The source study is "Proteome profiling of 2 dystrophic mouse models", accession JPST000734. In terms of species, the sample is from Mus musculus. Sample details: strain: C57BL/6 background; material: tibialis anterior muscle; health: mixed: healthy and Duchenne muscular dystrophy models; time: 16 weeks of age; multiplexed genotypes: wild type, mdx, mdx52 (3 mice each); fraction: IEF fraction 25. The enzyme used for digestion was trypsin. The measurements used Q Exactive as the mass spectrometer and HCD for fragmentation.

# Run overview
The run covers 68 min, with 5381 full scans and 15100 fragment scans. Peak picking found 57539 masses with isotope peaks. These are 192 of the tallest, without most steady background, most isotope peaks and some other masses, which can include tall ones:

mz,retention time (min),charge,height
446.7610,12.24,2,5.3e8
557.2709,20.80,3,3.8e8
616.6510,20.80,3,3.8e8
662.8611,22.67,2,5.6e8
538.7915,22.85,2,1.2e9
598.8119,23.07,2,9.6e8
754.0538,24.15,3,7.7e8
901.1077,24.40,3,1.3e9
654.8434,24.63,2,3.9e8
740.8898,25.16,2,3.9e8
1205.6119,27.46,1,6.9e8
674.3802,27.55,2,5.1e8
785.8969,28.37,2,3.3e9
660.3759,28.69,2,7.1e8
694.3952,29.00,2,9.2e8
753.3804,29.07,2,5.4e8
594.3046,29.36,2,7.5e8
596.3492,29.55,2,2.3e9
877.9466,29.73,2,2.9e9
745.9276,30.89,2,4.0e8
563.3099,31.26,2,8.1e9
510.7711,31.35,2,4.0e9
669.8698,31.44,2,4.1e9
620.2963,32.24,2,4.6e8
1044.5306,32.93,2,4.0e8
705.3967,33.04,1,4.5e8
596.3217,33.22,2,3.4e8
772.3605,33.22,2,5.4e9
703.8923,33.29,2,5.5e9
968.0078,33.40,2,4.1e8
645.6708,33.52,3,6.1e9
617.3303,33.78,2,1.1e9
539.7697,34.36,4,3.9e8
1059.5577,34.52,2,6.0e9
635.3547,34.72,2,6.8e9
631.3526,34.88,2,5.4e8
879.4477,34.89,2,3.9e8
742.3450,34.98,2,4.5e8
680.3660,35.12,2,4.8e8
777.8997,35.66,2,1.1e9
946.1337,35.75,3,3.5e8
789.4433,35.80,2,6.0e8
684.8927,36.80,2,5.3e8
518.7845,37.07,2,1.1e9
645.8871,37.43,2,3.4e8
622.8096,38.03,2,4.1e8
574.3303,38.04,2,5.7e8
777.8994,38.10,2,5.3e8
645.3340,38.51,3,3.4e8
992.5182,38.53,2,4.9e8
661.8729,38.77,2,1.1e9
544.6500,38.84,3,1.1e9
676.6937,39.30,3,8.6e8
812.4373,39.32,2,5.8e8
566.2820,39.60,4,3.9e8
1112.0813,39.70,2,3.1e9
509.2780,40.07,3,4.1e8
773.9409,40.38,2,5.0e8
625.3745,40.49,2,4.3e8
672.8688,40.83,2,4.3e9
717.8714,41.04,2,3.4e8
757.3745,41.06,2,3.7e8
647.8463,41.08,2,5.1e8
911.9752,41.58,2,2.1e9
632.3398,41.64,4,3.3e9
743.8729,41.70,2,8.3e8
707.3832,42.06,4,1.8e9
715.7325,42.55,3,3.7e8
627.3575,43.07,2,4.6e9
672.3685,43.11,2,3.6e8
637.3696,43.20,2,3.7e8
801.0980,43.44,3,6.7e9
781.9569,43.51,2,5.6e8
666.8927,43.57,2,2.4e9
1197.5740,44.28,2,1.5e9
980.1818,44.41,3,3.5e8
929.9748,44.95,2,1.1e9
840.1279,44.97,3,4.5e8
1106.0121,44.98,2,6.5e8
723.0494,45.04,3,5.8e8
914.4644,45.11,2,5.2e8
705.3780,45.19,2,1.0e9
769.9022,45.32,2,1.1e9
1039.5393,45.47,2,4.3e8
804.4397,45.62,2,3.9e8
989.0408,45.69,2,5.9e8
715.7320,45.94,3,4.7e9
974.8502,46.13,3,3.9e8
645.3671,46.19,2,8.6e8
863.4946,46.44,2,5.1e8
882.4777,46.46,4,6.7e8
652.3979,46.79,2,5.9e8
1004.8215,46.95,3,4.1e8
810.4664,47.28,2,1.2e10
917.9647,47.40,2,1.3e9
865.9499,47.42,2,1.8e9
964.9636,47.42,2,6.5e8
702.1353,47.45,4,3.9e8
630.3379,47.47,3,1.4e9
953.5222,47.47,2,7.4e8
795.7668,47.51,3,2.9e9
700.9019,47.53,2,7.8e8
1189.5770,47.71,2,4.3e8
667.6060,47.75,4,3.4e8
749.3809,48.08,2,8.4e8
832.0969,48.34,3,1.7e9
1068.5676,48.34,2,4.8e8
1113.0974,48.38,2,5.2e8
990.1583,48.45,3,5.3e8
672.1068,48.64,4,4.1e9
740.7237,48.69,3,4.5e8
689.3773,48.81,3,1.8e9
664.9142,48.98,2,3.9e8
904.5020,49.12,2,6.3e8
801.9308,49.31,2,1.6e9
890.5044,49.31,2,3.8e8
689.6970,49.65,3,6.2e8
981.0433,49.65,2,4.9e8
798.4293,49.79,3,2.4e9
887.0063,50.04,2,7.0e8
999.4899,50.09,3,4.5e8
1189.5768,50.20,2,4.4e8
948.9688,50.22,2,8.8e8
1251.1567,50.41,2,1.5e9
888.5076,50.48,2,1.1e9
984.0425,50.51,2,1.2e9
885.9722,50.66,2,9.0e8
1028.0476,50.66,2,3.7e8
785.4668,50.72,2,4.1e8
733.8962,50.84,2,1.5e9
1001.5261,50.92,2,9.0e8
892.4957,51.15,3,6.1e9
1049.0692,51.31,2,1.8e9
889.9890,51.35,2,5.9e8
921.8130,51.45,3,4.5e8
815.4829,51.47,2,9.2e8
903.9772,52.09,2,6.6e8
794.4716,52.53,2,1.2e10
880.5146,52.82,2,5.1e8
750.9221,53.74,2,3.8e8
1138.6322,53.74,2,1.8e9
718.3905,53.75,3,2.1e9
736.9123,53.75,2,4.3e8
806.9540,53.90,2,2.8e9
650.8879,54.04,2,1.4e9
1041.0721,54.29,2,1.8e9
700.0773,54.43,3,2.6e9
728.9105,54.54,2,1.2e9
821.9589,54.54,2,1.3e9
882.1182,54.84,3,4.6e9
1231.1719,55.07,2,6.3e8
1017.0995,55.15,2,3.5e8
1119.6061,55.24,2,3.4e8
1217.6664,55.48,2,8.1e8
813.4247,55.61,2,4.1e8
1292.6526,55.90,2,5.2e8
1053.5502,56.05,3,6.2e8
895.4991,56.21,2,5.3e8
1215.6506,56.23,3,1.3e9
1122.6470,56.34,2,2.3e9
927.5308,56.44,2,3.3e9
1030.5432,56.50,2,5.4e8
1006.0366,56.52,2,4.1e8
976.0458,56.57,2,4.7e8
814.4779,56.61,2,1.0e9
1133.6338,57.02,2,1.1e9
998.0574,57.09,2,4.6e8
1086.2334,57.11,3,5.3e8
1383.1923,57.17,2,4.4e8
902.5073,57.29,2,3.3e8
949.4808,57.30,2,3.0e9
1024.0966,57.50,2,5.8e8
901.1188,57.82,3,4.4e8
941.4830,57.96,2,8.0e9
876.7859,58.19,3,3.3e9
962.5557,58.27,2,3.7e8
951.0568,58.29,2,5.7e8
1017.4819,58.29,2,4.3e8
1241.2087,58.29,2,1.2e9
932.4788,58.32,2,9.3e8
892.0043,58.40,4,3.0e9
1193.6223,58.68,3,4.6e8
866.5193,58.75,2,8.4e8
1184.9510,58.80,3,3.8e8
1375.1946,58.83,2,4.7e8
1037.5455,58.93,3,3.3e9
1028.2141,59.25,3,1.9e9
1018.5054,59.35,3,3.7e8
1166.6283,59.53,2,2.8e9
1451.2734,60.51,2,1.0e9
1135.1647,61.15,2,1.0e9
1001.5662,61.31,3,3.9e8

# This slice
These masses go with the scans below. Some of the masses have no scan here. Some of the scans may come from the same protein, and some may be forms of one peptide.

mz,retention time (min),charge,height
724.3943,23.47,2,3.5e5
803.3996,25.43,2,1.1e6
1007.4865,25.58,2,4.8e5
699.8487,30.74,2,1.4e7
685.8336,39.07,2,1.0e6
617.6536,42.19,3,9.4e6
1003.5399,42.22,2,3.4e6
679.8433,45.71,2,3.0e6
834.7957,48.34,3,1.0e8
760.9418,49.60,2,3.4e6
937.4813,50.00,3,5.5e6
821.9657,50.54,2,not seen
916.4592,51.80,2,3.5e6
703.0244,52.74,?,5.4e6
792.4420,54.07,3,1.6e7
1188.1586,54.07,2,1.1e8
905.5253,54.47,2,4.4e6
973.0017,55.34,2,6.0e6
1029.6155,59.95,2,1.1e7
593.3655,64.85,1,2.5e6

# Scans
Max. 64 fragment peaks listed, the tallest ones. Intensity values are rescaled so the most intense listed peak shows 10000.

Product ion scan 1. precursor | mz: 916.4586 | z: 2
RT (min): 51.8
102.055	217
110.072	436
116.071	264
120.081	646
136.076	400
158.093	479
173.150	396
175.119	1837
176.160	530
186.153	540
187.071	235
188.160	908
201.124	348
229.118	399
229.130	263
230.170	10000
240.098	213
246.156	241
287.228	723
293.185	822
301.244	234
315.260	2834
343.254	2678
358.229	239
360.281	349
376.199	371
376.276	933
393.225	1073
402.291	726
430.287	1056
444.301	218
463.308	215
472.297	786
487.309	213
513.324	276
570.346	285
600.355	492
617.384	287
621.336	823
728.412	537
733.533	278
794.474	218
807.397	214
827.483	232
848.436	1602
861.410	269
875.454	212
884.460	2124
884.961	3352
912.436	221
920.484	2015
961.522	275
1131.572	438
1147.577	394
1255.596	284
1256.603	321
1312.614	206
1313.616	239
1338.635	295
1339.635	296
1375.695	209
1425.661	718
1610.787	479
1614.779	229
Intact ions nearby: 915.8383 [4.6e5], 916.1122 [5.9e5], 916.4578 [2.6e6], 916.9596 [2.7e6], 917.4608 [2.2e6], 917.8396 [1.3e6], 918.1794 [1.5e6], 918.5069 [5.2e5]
Candidate: (+229.16)-ISM(+15.99)GYDLGEVEFAR - confident, 99%
Source protein: Alpha-actinin-3 (Actn3, O88990)
Explained peaks: 230.170 [whole tag], 884.961 [prec-CH4SO++ M+1], 315.260 [a1], 343.254 [b1], 884.460 [prec-CH4SO++], 920.484 [y8], 175.119 [y1], 848.436 [b6-CH4SO], 393.225 [y3], 430.287 [b2], 621.336 [y5], 402.291 [a2], 1425.661 [y13-CH4SO], 120.081 [imm F], 158.093 [y1-NH3], 136.076 [imm Y], 1147.577 [b9-CH4SO], 376.199 [y3-NH3], 1256.603 [y11 M+1], 1339.635 [y12-CH4SO M+1], 1338.635 [y12-CH4SO], 570.346 [b4-CH4SO], 1255.596 [y11], 513.324 [b3-CH4SO], 961.522 [b7-CH4SO], 229.130 [y2-NH3], 246.156 [y2], 912.436 [b6], 102.055 [imm E], 807.397 [y7], 1375.695 [b11-CH4SO]

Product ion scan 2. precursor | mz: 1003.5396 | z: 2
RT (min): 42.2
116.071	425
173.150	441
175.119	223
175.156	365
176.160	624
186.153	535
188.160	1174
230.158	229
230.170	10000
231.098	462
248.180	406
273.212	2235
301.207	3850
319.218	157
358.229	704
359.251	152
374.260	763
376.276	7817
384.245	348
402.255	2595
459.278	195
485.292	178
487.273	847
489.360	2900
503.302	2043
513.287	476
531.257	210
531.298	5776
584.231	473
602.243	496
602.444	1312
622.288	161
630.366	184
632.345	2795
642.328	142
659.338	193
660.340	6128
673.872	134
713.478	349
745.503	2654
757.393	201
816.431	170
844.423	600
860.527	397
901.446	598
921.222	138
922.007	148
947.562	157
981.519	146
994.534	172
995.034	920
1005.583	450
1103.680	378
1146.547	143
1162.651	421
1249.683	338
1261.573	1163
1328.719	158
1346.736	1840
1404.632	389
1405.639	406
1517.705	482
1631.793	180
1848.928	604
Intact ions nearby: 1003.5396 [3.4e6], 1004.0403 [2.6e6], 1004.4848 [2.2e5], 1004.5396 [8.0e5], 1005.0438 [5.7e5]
Candidate: (+229.16)-ATEEPSGTGSDE(+14.02)LIK(+229.16) - probable, 90%
Source protein: Caveolae-associated protein 1 (Cavin1, O54724)
Explained peaks: 230.170 [whole tag], 376.276 [y1], 660.340 [b4], 531.298 [b3], 301.207 [b1], 489.360 [y2], 632.345 [a4], 745.503 [y4], 402.255 [b2], 273.212 [a1], 503.302 [a3], 1346.736 [y11], 602.444 [y3], 1261.573 [b11], 995.034 [prec-NH3++], 374.260 [a2], 844.423 [b6], 901.446 [b7], 1517.705 [b13], 513.287 [b3-H2O], 231.098 [int TE], 1162.651 [y9], 1405.639 [b12 M+1], 860.527 [y5], 1404.632 [b12], 384.245 [b2-H2O], 1249.683 [y10], 757.393 [b5], 994.534 [prec-H2O++], 816.431 [a6], 1328.719 [y11-H2O], 947.562 [y6], 359.251 [y1-NH3], 1146.547 [b10], 642.328 [b4-H2O], 673.872 [y11++]

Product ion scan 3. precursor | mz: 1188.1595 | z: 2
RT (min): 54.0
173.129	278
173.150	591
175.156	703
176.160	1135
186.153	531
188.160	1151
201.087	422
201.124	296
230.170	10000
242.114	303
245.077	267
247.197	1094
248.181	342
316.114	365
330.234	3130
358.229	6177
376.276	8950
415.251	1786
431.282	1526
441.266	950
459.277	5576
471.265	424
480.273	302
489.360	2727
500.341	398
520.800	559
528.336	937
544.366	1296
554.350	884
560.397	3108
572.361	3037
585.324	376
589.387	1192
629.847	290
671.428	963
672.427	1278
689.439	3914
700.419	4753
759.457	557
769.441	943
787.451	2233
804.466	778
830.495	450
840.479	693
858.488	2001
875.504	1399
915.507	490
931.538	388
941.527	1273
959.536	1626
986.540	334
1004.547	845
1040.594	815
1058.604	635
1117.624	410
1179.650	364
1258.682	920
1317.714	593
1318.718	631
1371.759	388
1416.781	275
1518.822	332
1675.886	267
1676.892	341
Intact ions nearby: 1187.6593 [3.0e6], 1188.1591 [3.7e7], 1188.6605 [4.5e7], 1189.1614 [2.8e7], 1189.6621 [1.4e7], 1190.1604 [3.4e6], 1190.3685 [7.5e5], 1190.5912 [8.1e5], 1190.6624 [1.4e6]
Candidate: (+229.16)-QTLQSATVEAIEADEAIK(+229.16) - confident, 99%
Source protein: Protein phosphatase 3 catalytic subunit alpha (Ppp3ca, P63328)
Explained peaks: 230.170 [whole tag], 376.276 [y1], 358.229 [b1], 459.277 [b2], 700.419 [b4], 689.439 [y4], 330.234 [a1], 560.397 [y3], 572.361 [b3], 489.360 [y2], 787.451 [b5], 858.488 [b6], 959.536 [b7], 431.282 [a2], 875.504 [y6], 544.366 [a3], 672.427 [a4], 941.527 [b7-H2O], 671.428 [y4-H2O], 441.266 [b2-H2O], 769.441 [b5-H2O], 1258.682 [b10], 554.350 [b3-H2O], 1004.547 [y7], 1040.594 [b8-H2O], 804.466 [y5], 840.479 [b6-H2O], 1058.604 [b8], 1318.718 [y10 M+1], 1317.714 [y10], 759.457 [a5], 830.495 [a6], 201.087 [int EA], 1117.624 [y8], 931.538 [a7], 1371.759 [b11], 316.114 [int EAD], 1179.650 [prec-NH3++], 1676.892 [y14 M+1], 986.540 [y7-H2O], 201.124 [int TV], 173.129 [int TV-CO], 1416.781 [y11], 1675.886 [y14], 245.077 [int DE]

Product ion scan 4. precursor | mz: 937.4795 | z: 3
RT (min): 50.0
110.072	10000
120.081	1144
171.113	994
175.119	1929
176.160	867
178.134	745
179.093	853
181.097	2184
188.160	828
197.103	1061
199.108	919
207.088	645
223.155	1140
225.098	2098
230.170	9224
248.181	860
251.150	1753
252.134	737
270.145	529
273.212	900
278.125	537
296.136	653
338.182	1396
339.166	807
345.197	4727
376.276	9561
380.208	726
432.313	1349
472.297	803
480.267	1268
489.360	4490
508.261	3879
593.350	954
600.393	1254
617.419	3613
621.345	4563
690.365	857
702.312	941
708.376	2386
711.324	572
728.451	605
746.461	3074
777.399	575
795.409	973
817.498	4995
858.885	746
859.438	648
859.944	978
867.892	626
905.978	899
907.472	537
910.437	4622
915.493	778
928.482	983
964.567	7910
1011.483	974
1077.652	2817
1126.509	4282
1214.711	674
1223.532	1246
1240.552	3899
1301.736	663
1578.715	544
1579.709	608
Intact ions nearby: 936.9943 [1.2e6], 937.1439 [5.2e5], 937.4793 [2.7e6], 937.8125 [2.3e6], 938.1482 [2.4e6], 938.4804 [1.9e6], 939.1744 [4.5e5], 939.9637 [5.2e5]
Candidate: (+229.16)-DYLSSDTDNPTASHLFAEQLK(+229.16) - confident, 99%
Source protein: Unconventional myosin-Ig (Myo1g, Q5SUA5)
Explained peaks: 110.072 [imm H], 376.276 [y1], 230.170 [whole tag], 964.567 [y6], 817.498 [y5], 345.197 [b1], 910.437 [b6], 621.345 [b3], 489.360 [y2], 1126.509 [b8], 1240.552 [b9], 508.261 [b2], 617.419 [y3], 746.461 [y4], 1077.652 [y7], 708.376 [b4], 181.097 [int PT-H2O], 225.098 [int SH], 251.150 [int HL], 338.182 [int SHL], 480.267 [a2], 600.393 [y3-NH3], 1223.532 [b9-NH3], 120.081 [imm F], 223.155 [int HL-CO], 197.103 [int SH-CO], 171.113 [int PT-CO], 1011.483 [b7], 795.409 [b5], 593.350 [a3], 199.108 [int PT], 690.365 [b4-H2O], 858.885 [b14-NH3++], 252.134 [int PTA-H2O], 1214.711 [y8], 1301.736 [y9], 296.136 [int ASH], 207.088 [int SH-H2O], 1579.709 [b13-NH3], 728.451 [y4-H2O], 777.399 [b5-H2O], 1578.715 [b13-H2O], 278.125 [int ASH-H2O], 270.145 [int PTA]

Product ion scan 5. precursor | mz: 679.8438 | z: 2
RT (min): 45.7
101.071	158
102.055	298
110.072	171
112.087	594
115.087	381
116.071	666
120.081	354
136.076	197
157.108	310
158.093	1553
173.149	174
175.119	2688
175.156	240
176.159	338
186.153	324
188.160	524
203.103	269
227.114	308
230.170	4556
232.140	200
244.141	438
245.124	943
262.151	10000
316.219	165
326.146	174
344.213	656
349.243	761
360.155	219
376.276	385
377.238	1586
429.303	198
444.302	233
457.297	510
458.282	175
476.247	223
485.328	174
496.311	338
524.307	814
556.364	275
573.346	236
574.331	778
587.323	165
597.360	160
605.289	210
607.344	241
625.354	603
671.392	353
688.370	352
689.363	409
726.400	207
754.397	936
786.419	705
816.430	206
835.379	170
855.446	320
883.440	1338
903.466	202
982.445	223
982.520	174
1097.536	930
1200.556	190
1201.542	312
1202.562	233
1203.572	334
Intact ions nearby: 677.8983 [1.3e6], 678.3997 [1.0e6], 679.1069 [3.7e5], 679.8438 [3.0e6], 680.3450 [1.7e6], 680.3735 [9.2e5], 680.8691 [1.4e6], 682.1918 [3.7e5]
Candidate: (+229.16)-FFTEEVDSR - confident, 99%
Source protein: Complex I assembly factor ACAD9, mitochondrial (Acad9, Q8JZN5)
Explained peaks: 262.151 [y2], 230.170 [whole tag], 175.119 [y1], 377.238 [b1], 158.093 [y1-NH3], 883.440 [b5], 245.124 [y2-NH3], 754.397 [b4], 1097.536 [b7], 524.307 [b2], 349.243 [a1], 625.354 [b3], 112.087 [imm R-NH3], 244.141 [y2-H2O], 120.081 [imm F], 496.311 [a2], 855.446 [a5], 157.108 [y1-H2O], 102.055 [imm E], 607.344 [b3-H2O], 982.445 [y8], 476.247 [y4], 360.155 [y3-NH3], 605.289 [y5], 726.400 [a4], 835.379 [y7], 597.360 [a3]

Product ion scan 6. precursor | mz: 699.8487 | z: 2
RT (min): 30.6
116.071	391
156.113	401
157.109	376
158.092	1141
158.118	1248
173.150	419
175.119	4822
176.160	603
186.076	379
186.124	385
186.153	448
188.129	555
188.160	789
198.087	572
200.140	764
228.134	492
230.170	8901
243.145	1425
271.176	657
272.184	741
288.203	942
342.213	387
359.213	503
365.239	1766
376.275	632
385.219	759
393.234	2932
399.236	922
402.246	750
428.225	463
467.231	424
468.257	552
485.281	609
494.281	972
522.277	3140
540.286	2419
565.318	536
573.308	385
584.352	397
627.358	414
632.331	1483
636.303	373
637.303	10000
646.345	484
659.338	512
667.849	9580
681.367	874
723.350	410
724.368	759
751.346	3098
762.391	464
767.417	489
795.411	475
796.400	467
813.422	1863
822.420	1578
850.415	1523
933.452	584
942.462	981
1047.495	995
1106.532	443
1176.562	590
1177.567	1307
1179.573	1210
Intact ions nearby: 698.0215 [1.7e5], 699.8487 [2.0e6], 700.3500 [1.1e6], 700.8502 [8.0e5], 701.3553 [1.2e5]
Candidate: (+229.16)-YEN(+0.98)NVM(+15.99)NIR - confident, 99%
Source protein: Protein phosphatase 3 catalytic subunit alpha (Ppp3ca, P63328) (or a close relative)
Explained peaks: 637.303 [b3], 667.849 [prec-CH4SO++], 230.170 [whole tag], 175.119 [y1], 522.277 [b2], 751.346 [b4], 393.234 [b1], 813.422 [y7-CH4SO], 365.239 [a1], 822.420 [a5], 850.415 [b5], 158.092 [y1-NH3], 1047.495 [b7-CH4SO], 942.462 [y8-CH4SO], 494.281 [a2], 288.203 [y2], 385.219 [y3-NH3], 402.246 [y3], 271.176 [y2-NH3], 485.281 [y4-CH4SO], 933.452 [b6-CH4SO], 762.391 [y6], 723.350 [a4], 584.352 [y5-CH4SO], 157.109 [y1-H2O]

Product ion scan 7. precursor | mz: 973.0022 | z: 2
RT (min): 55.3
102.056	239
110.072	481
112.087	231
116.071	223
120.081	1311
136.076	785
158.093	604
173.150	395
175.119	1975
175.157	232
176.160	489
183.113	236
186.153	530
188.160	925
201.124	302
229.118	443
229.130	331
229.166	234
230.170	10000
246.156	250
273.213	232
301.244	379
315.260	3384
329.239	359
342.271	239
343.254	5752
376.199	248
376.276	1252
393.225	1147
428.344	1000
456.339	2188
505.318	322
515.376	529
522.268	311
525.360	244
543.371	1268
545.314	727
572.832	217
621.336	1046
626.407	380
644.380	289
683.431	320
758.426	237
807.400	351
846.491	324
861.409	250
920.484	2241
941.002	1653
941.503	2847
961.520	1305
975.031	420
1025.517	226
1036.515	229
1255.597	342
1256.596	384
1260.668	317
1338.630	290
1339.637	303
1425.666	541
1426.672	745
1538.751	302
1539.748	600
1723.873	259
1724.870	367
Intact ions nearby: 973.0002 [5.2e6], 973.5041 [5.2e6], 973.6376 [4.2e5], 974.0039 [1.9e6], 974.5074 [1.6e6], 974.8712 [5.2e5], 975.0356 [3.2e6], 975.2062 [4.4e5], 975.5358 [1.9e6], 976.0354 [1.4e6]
Compared with scan 1, the neutral mass is about 113.09 Da heavier. The peaks in common include that scan's b1, y1, y2, y3, y5, y7, y8 and y11. Moved by the same mass: scan 1's b2 to 543.371 (b3 here), b6 to 1025.517 (b7 here).
Candidate: (+229.16)-LISM(+15.99)GYDLGEVEFAR - confident, 99%
Source protein: Alpha-actinin-3 (Actn3, O88990)
Explained peaks: 230.170 [whole tag], 343.254 [b1], 315.260 [a1], 941.503 [prec-CH4SO++ M+1], 920.484 [y8], 456.339 [b2], 175.119 [y1], 941.002 [prec-CH4SO++], 120.081 [imm F], 961.520 [b7-CH4SO], 543.371 [b3], 393.225 [y3], 621.336 [y5], 428.344 [a2], 136.076 [imm Y], 1426.672 [y13-CH4SO M+1], 158.093 [y1-NH3], 1425.666 [y13-CH4SO], 515.376 [a3], 229.118 [int DL], 1256.596 [y11 M+1], 626.407 [b4-CH4SO], 807.400 [y7], 1255.597 [y11], 229.130 [y2-NH3], 846.491 [b6-CH4SO], 683.431 [b5-CH4SO], 1260.668 [b10-CH4SO], 522.268 [y4], 1339.637 [y12-CH4SO M+1], 201.124 [int IS], 1538.751 [y14-CH4SO], 1338.630 [y12-CH4SO], 246.156 [y2], 376.199 [y3-NH3], 525.360 [b3-H2O], 102.056 [imm E], 183.113 [int IS-H2O], 112.087 [imm R-NH3], 1025.517 [b7]

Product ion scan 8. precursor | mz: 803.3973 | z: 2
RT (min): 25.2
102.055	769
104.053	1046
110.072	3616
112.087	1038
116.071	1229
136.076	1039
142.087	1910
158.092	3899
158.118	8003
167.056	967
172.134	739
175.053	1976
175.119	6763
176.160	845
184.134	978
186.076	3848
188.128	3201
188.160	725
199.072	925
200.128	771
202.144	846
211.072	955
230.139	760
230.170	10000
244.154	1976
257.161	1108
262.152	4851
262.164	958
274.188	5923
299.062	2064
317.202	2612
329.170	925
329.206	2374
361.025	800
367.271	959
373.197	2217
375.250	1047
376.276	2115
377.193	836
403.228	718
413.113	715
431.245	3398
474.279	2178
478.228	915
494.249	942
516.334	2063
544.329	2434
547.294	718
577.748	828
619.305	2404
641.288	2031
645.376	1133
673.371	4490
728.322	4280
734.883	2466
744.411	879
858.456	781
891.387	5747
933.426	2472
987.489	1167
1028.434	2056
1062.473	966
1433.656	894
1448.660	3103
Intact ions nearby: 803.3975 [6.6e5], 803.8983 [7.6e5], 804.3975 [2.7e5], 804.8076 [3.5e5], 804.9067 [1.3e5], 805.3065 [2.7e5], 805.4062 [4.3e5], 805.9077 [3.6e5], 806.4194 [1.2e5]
Candidate: (+229.16)-SNIEANESEEVR - confident, 99%
Source protein: Calpain small subunit 1 (Capns1, O88456)
Explained peaks: 230.170 [whole tag], 175.119 [y1], 274.188 [y2], 673.371 [b4], 158.092 [y1-NH3], 431.245 [b2], 317.202 [b1], 933.426 [y8], 544.329 [b3], 619.305 [y5], 516.334 [a3], 987.489 [b7], 645.376 [a4], 257.161 [y2-NH3], 112.087 [imm R-NH3], 1062.473 [y9], 744.411 [b5], 858.456 [b6], 102.055 [imm E], 403.228 [y3]

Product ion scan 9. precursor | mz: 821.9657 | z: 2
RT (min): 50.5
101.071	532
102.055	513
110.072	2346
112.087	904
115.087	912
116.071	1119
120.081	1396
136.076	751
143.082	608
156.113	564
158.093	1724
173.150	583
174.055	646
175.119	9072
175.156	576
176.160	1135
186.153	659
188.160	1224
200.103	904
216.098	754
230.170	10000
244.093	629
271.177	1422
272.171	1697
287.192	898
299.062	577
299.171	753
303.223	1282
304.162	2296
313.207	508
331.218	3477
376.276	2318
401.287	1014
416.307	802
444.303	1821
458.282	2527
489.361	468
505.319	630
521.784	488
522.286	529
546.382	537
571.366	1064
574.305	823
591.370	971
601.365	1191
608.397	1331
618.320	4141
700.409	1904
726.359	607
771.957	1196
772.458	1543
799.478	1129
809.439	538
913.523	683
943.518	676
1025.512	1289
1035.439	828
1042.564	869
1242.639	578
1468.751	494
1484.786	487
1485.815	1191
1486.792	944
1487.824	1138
Candidate: (+229.16)-K(+100.02)LEVNEAELLR - probable, 90%
Source protein: Caveolae-associated protein 1 (Cavin1, O54724)
Explained peaks: 230.170 [whole tag], 175.119 [y1], 458.282 [b1], 700.409 [b3], 158.093 [y1-NH3], 271.177 [y2-NH3], 601.365 [y5], 799.478 [b4], 571.366 [b2], 401.287 [y3], 112.087 [imm R-NH3], 1042.564 [b6], 913.523 [b5], 943.518 [y8], 1242.639 [b8], 522.286 [b6++ M+1], 102.055 [imm E], 521.784 [b6++]

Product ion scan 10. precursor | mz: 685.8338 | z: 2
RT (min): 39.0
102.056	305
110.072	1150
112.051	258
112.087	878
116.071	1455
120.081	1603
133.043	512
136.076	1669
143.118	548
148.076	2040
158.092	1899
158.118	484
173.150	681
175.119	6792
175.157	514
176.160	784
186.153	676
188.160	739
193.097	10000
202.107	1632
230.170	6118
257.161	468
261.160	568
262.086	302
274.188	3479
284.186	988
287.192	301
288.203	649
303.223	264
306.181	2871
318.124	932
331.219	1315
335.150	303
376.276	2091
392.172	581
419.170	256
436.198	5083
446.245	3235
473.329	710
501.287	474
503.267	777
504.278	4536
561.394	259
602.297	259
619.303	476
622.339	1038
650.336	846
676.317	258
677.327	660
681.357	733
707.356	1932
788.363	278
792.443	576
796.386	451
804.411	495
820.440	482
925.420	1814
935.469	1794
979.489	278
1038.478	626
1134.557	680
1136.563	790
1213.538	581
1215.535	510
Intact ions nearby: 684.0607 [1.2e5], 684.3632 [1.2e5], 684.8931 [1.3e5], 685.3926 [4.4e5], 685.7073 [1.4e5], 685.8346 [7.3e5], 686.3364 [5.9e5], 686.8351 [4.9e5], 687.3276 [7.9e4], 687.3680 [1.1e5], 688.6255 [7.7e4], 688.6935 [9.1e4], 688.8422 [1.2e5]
Candidate: (+229.16)-TDGFGIDTC(+57.02)R - confident, 99%
Source protein: Calpain small subunit 1 (Capns1, O88456)
Explained peaks: 175.119 [y1], 230.170 [whole tag], 436.198 [y3], 446.245 [b2], 707.356 [b5], 158.092 [y1-NH3], 925.420 [y8], 935.469 [b7], 120.081 [imm F], 331.219 [b1], 622.339 [a4], 318.124 [y2-NH3], 112.087 [imm R-NH3], 650.336 [b4], 503.267 [b3], 792.443 [a6], 133.043 [imm C(cam)], 820.440 [b6], 335.150 [y2], 303.223 [a1], 419.170 [y3-NH3]

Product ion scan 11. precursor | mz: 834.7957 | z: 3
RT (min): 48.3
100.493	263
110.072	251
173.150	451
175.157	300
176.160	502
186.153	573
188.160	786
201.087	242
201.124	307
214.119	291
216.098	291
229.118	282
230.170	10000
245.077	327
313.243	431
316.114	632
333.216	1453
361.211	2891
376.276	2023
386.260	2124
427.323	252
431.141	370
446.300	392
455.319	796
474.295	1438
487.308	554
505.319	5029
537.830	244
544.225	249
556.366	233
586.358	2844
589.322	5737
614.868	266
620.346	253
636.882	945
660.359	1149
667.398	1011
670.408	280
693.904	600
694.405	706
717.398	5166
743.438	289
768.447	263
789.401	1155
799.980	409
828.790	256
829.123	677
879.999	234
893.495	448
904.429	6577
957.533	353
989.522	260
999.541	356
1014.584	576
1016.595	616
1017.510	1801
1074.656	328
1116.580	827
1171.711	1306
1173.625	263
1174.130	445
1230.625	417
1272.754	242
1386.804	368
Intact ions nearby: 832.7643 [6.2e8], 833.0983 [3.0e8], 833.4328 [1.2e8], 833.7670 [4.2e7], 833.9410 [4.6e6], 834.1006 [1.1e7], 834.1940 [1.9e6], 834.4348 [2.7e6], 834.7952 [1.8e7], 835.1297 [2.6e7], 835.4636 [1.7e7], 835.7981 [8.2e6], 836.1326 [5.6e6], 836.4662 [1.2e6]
Candidate: (+229.16)-MLDAEDIVNTPK(+229.16)PDEK(+229.16) - confident, 99%
Source protein: Alpha-actinin-3 (Actn3, O88990)
Explained peaks: 230.170 [whole tag], 904.429 [b6], 589.322 [b3], 717.398 [y4], 505.319 [y2], 361.211 [b1], 586.358 [y6++], 376.276 [y1], 1017.510 [b7], 333.216 [a1], 474.295 [b2], 1171.711 [y6], 789.401 [b5], 660.359 [b4], 667.398 [int PK(+229.16)PD], 636.882 [y7++], 1116.580 [b8], 455.319 [int PK(+229.16)], 694.405 [y8++ M+1], 829.123 [prec-NH3+++], 316.114 [int DAE], 693.904 [y8++], 487.308 [y2-H2O], 893.495 [b12++], 1230.625 [b9], 799.980 [y10++], 446.300 [a2], 431.141 [int DAED], 1386.804 [y8], 999.541 [b14++], 957.533 [y13++], 1074.656 [y5], 245.077 [int ED], 201.124 [int LD-CO], 214.119 [int VN], 216.098 [int NT], 743.438 [y9++], 229.118 [int LD], 670.408 [int NTPK(+229.16)], 989.522 [a7], 828.790 [prec-H2O+++], 620.346 [y3], 427.323 [int PK(+229.16)-CO], 537.830 [y5++], 1272.754 [y7], 201.087 [int AE], 556.366 [int TPK(+229.16)]

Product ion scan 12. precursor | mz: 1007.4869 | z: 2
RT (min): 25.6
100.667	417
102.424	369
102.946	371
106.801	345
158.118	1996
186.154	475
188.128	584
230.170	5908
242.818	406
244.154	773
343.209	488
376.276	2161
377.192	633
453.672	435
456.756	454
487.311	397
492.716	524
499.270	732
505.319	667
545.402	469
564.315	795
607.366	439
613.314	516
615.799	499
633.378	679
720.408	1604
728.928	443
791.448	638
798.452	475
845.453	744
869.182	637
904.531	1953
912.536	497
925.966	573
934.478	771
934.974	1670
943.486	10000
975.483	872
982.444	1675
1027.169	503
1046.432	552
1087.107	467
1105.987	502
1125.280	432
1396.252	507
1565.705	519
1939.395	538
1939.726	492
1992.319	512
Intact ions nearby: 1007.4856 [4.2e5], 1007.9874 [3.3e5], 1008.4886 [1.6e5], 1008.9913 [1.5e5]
Candidate: (+229.16)-GM(+15.99)ENGNM(+15.99)DLASQEK(+229.16) - probable, 90%
Source protein: Oxysterol-binding protein-related protein 2 (Osbpl2, Q8BX94)
Explained peaks: 230.170 [whole tag], 376.276 [y1], 904.531 [y6], 720.408 [y4], 975.483 [prec-CH4SO++], 499.270 [b3-CH4SO], 633.378 [y3], 505.319 [y2], 791.448 [y5], 613.314 [b4-CH4SO], 487.311 [y2-H2O]

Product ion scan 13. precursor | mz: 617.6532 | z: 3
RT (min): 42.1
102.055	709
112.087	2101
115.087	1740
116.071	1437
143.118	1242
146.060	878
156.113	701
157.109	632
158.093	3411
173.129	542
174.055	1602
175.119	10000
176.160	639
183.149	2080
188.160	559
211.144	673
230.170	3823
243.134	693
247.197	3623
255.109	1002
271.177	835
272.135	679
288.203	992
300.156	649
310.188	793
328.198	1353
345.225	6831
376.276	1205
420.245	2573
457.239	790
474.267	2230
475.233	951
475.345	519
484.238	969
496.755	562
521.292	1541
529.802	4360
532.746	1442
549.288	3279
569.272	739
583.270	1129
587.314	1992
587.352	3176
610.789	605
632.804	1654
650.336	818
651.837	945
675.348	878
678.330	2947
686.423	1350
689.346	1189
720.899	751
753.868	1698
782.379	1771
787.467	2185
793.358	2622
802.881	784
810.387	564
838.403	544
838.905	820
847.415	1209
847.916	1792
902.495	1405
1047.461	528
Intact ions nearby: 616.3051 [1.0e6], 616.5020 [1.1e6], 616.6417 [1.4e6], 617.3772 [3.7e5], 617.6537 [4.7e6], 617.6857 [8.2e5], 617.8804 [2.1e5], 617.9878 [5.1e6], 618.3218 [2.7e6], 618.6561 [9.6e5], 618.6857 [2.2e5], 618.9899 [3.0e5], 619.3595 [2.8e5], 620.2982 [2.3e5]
Candidate: (+229.16)-W(+3.99)EEDRDTVIEGLR - probable, 90%
Source protein: 1-acyl-sn-glycerol-3-phosphate acyltransferase gamma (Agpat3, Q9D517)
Explained peaks: 175.119 [y1], 345.225 [y3], 529.802 [y9++], 230.170 [whole tag], 158.093 [y1-NH3], 549.288 [b2], 587.352 [y5], 678.330 [b3], 793.358 [b4], 420.245 [b1], 474.267 [y4], 787.467 [y7], 112.087 [imm R-NH3], 587.314 [y10++], 782.379 [b11++], 753.868 [b10++], 632.804 [b8++], 521.292 [a2], 532.746 [b6++], 902.495 [y8], 328.198 [y3-NH3], 686.423 [y6], 689.346 [b9++], 583.270 [b7++], 288.203 [y2], 475.233 [b5++], 651.837 [y11++], 271.177 [y2-NH3], 650.336 [a3], 457.239 [y4-NH3], 102.055 [imm E], 243.134 [int IE], 272.135 [int DR], 300.156 [int IEG], 157.109 [y1-H2O], 1047.461 [b6-NH3]

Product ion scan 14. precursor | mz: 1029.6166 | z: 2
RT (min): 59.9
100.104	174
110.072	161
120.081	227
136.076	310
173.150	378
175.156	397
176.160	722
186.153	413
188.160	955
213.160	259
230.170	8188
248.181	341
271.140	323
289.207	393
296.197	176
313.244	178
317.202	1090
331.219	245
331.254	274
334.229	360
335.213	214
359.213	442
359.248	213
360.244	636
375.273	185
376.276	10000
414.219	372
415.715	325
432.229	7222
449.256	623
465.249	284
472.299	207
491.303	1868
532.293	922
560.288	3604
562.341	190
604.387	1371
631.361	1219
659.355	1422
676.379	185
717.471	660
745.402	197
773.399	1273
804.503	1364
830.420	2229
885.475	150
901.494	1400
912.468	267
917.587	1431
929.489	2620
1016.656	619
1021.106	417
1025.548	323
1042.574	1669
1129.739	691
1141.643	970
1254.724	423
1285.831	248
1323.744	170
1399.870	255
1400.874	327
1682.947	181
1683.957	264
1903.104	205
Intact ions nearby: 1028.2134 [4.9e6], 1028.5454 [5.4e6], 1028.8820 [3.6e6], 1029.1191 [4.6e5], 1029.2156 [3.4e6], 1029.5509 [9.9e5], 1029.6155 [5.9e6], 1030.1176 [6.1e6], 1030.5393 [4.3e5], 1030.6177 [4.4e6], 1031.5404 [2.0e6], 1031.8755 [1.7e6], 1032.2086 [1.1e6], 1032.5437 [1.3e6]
Candidate: (+229.16)-SDQVNGVLVLSLLDK(+229.16) - confident, 99%
Source protein: Caveolae-associated protein 1 (Cavin1, O54724)
Explained peaks: 376.276 [y1], 230.170 [whole tag], 432.229 [b2], 560.288 [b3], 929.489 [b7], 830.420 [b6], 491.303 [y2], 1042.574 [b8], 917.587 [y6], 659.355 [b4], 901.494 [a7], 604.387 [y3], 804.503 [y5], 773.399 [b5], 631.361 [a4], 317.202 [b1], 1141.643 [b9], 532.293 [a3], 1129.739 [y8], 717.471 [y4], 1016.656 [y7], 1254.724 [b10], 1021.106 [prec-NH3++], 289.207 [a1], 414.219 [b2-H2O], 1400.874 [y11 M+1], 1025.548 [b8-NH3], 271.140 [int VNG], 912.468 [b7-NH3], 1683.957 [b14 M+1], 213.160 [int VL], 1399.870 [y11], 1285.831 [y10], 359.248 [y1-NH3], 745.402 [a5], 1682.947 [b14], 1323.744 [b11-H2O]

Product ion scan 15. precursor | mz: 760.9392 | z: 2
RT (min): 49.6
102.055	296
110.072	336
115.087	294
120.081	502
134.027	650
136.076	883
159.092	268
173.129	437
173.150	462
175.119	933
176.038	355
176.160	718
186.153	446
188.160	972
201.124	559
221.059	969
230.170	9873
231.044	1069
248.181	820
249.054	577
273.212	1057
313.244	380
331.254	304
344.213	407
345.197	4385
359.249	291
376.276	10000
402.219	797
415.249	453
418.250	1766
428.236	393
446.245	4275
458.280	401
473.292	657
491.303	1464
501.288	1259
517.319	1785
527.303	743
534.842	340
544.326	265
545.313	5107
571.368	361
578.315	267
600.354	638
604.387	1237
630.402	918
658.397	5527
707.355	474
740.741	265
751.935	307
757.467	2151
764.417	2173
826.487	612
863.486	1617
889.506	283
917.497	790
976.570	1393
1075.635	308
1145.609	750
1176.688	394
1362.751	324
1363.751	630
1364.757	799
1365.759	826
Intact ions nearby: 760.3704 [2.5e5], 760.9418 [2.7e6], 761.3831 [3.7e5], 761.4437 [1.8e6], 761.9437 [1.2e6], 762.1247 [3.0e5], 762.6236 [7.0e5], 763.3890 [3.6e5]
Candidate: (+229.16)-DTVLVC(+57.02)LDK(+229.16) - confident, 99%
Source protein: Mitogen-activated protein kinase kinase kinase kinase 5 (Map4k5, Q8BPM2)
Explained peaks: 376.276 [y1], 230.170 [whole tag], 658.397 [b4], 545.313 [b3], 345.197 [b1], 446.245 [b2], 764.417 [y4], 757.467 [b5], 517.319 [a3], 418.250 [a2], 863.486 [y5], 491.303 [y2], 976.570 [y6], 604.387 [y3], 630.402 [a4], 917.497 [b6], 1145.609 [b8], 527.303 [b3-H2O], 473.292 [y2-H2O], 201.124 [int TV], 173.129 [int TV-CO], 1176.688 [y8], 428.236 [b2-H2O], 1075.635 [y7], 751.935 [prec-H2O++], 359.249 [y1-NH3], 889.506 [a6]

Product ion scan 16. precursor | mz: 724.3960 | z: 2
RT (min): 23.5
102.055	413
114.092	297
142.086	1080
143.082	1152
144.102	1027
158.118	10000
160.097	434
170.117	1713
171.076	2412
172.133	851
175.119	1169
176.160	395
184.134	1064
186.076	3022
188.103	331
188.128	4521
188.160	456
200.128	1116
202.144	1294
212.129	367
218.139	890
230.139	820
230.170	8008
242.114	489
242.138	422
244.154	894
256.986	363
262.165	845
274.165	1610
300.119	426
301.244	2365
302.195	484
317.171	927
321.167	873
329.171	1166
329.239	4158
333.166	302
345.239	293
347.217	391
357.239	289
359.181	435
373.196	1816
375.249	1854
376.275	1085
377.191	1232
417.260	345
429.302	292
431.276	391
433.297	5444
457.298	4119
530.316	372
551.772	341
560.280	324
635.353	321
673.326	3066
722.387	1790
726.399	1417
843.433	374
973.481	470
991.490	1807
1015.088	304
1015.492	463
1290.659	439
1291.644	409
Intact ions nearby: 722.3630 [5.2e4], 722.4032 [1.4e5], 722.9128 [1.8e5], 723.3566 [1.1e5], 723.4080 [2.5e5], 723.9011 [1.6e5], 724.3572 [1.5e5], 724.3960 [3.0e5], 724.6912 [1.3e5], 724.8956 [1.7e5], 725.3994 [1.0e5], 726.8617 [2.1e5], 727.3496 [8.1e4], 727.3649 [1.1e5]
Candidate: (+229.16)-VQPGDSSDGK(+229.16) - confident, 99%
Source protein: Biorientation of chromosomes in cell division protein 1-like 1 (Bod1l, E9Q6J5)
Explained peaks: 230.170 [whole tag], 433.297 [y2], 329.239 [b1], 457.298 [b2], 301.244 [a1], 991.490 [y8], 722.387 [y5], 726.399 [b5], 376.275 [y1], 973.481 [y8-H2O], 1015.492 [b8], 530.316 [y3-H2O], 560.280 [y9++], 635.353 [y4], 429.302 [a2]

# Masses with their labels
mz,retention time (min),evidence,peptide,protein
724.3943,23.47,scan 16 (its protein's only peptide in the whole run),(+229.16)-VQPGDSSDGK(+229.16),Bod1l (rests on one peptide)
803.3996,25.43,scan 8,(+229.16)-SNIEANESEEVR,Capns1
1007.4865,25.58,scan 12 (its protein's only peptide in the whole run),(+229.16)-GM(+15.99)ENGNM(+15.99)DLASQEK(+229.16),Osbpl2 (rests on one peptide)
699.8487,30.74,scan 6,(+229.16)-YEN(+0.98)NVM(+15.99)NIR,Ppp3ca (or a close relative)
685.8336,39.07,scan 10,(+229.16)-TDGFGIDTC(+57.02)R,Capns1
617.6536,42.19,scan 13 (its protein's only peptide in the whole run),(+229.16)-W(+3.99)EEDRDTVIEGLR,Agpat3 (rests on one peptide)
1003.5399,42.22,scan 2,(+229.16)-ATEEPSGTGSDE(+14.02)LIK(+229.16),Cavin1
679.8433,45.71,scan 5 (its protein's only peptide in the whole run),(+229.16)-FFTEEVDSR,Acad9 (rests on one peptide)
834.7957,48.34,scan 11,(+229.16)-MLDAEDIVNTPK(+229.16)PDEK(+229.16),Actn3
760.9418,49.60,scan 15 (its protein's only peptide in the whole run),(+229.16)-DTVLVC(+57.02)LDK(+229.16),Map4k5 (rests on one peptide)
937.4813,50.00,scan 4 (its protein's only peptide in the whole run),(+229.16)-DYLSSDTDNPTASHLFAEQLK(+229.16),Myo1g (rests on one peptide)
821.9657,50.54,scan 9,(+229.16)-K(+100.02)LEVNEAELLR,Cavin1
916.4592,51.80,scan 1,(+229.16)-ISM(+15.99)GYDLGEVEFAR,Actn3
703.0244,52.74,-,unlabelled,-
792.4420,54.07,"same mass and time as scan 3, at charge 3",(+229.16)-QTLQSATVEAIEADEAIK(+229.16),Ppp3ca
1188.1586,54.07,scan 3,(+229.16)-QTLQSATVEAIEADEAIK(+229.16),Ppp3ca
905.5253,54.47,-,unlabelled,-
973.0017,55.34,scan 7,(+229.16)-LISM(+15.99)GYDLGEVEFAR,Actn3
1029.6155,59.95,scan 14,(+229.16)-SDQVNGVLVLSLLDK(+229.16),Cavin1
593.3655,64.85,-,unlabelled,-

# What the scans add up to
- Scans 1, 7 and 11: 3 peptides of Alpha-actinin-3 (Actn3, O88990). These scans cover residues 234-249 and 788-802 of its 900 residues.
- Scans 2, 9 and 14: 3 peptides of Caveolae-associated protein 1 (Cavin1, O54724). These scans cover residues 33-62 and 139-149 of its 392 residues.
- Scans 3 and 6: 2 peptides of Protein phosphatase 3 catalytic subunit alpha (Ppp3ca, P63328). These scans cover residues 324-332 and 442-459 of its 521 residues. 1 of the peptides could also come from a close relative.
- Scans 8 and 10: 2 peptides of Calpain small subunit 1 (Capns1, O88456). These scans cover residues 88-99 and 136-145 of its 268 residues.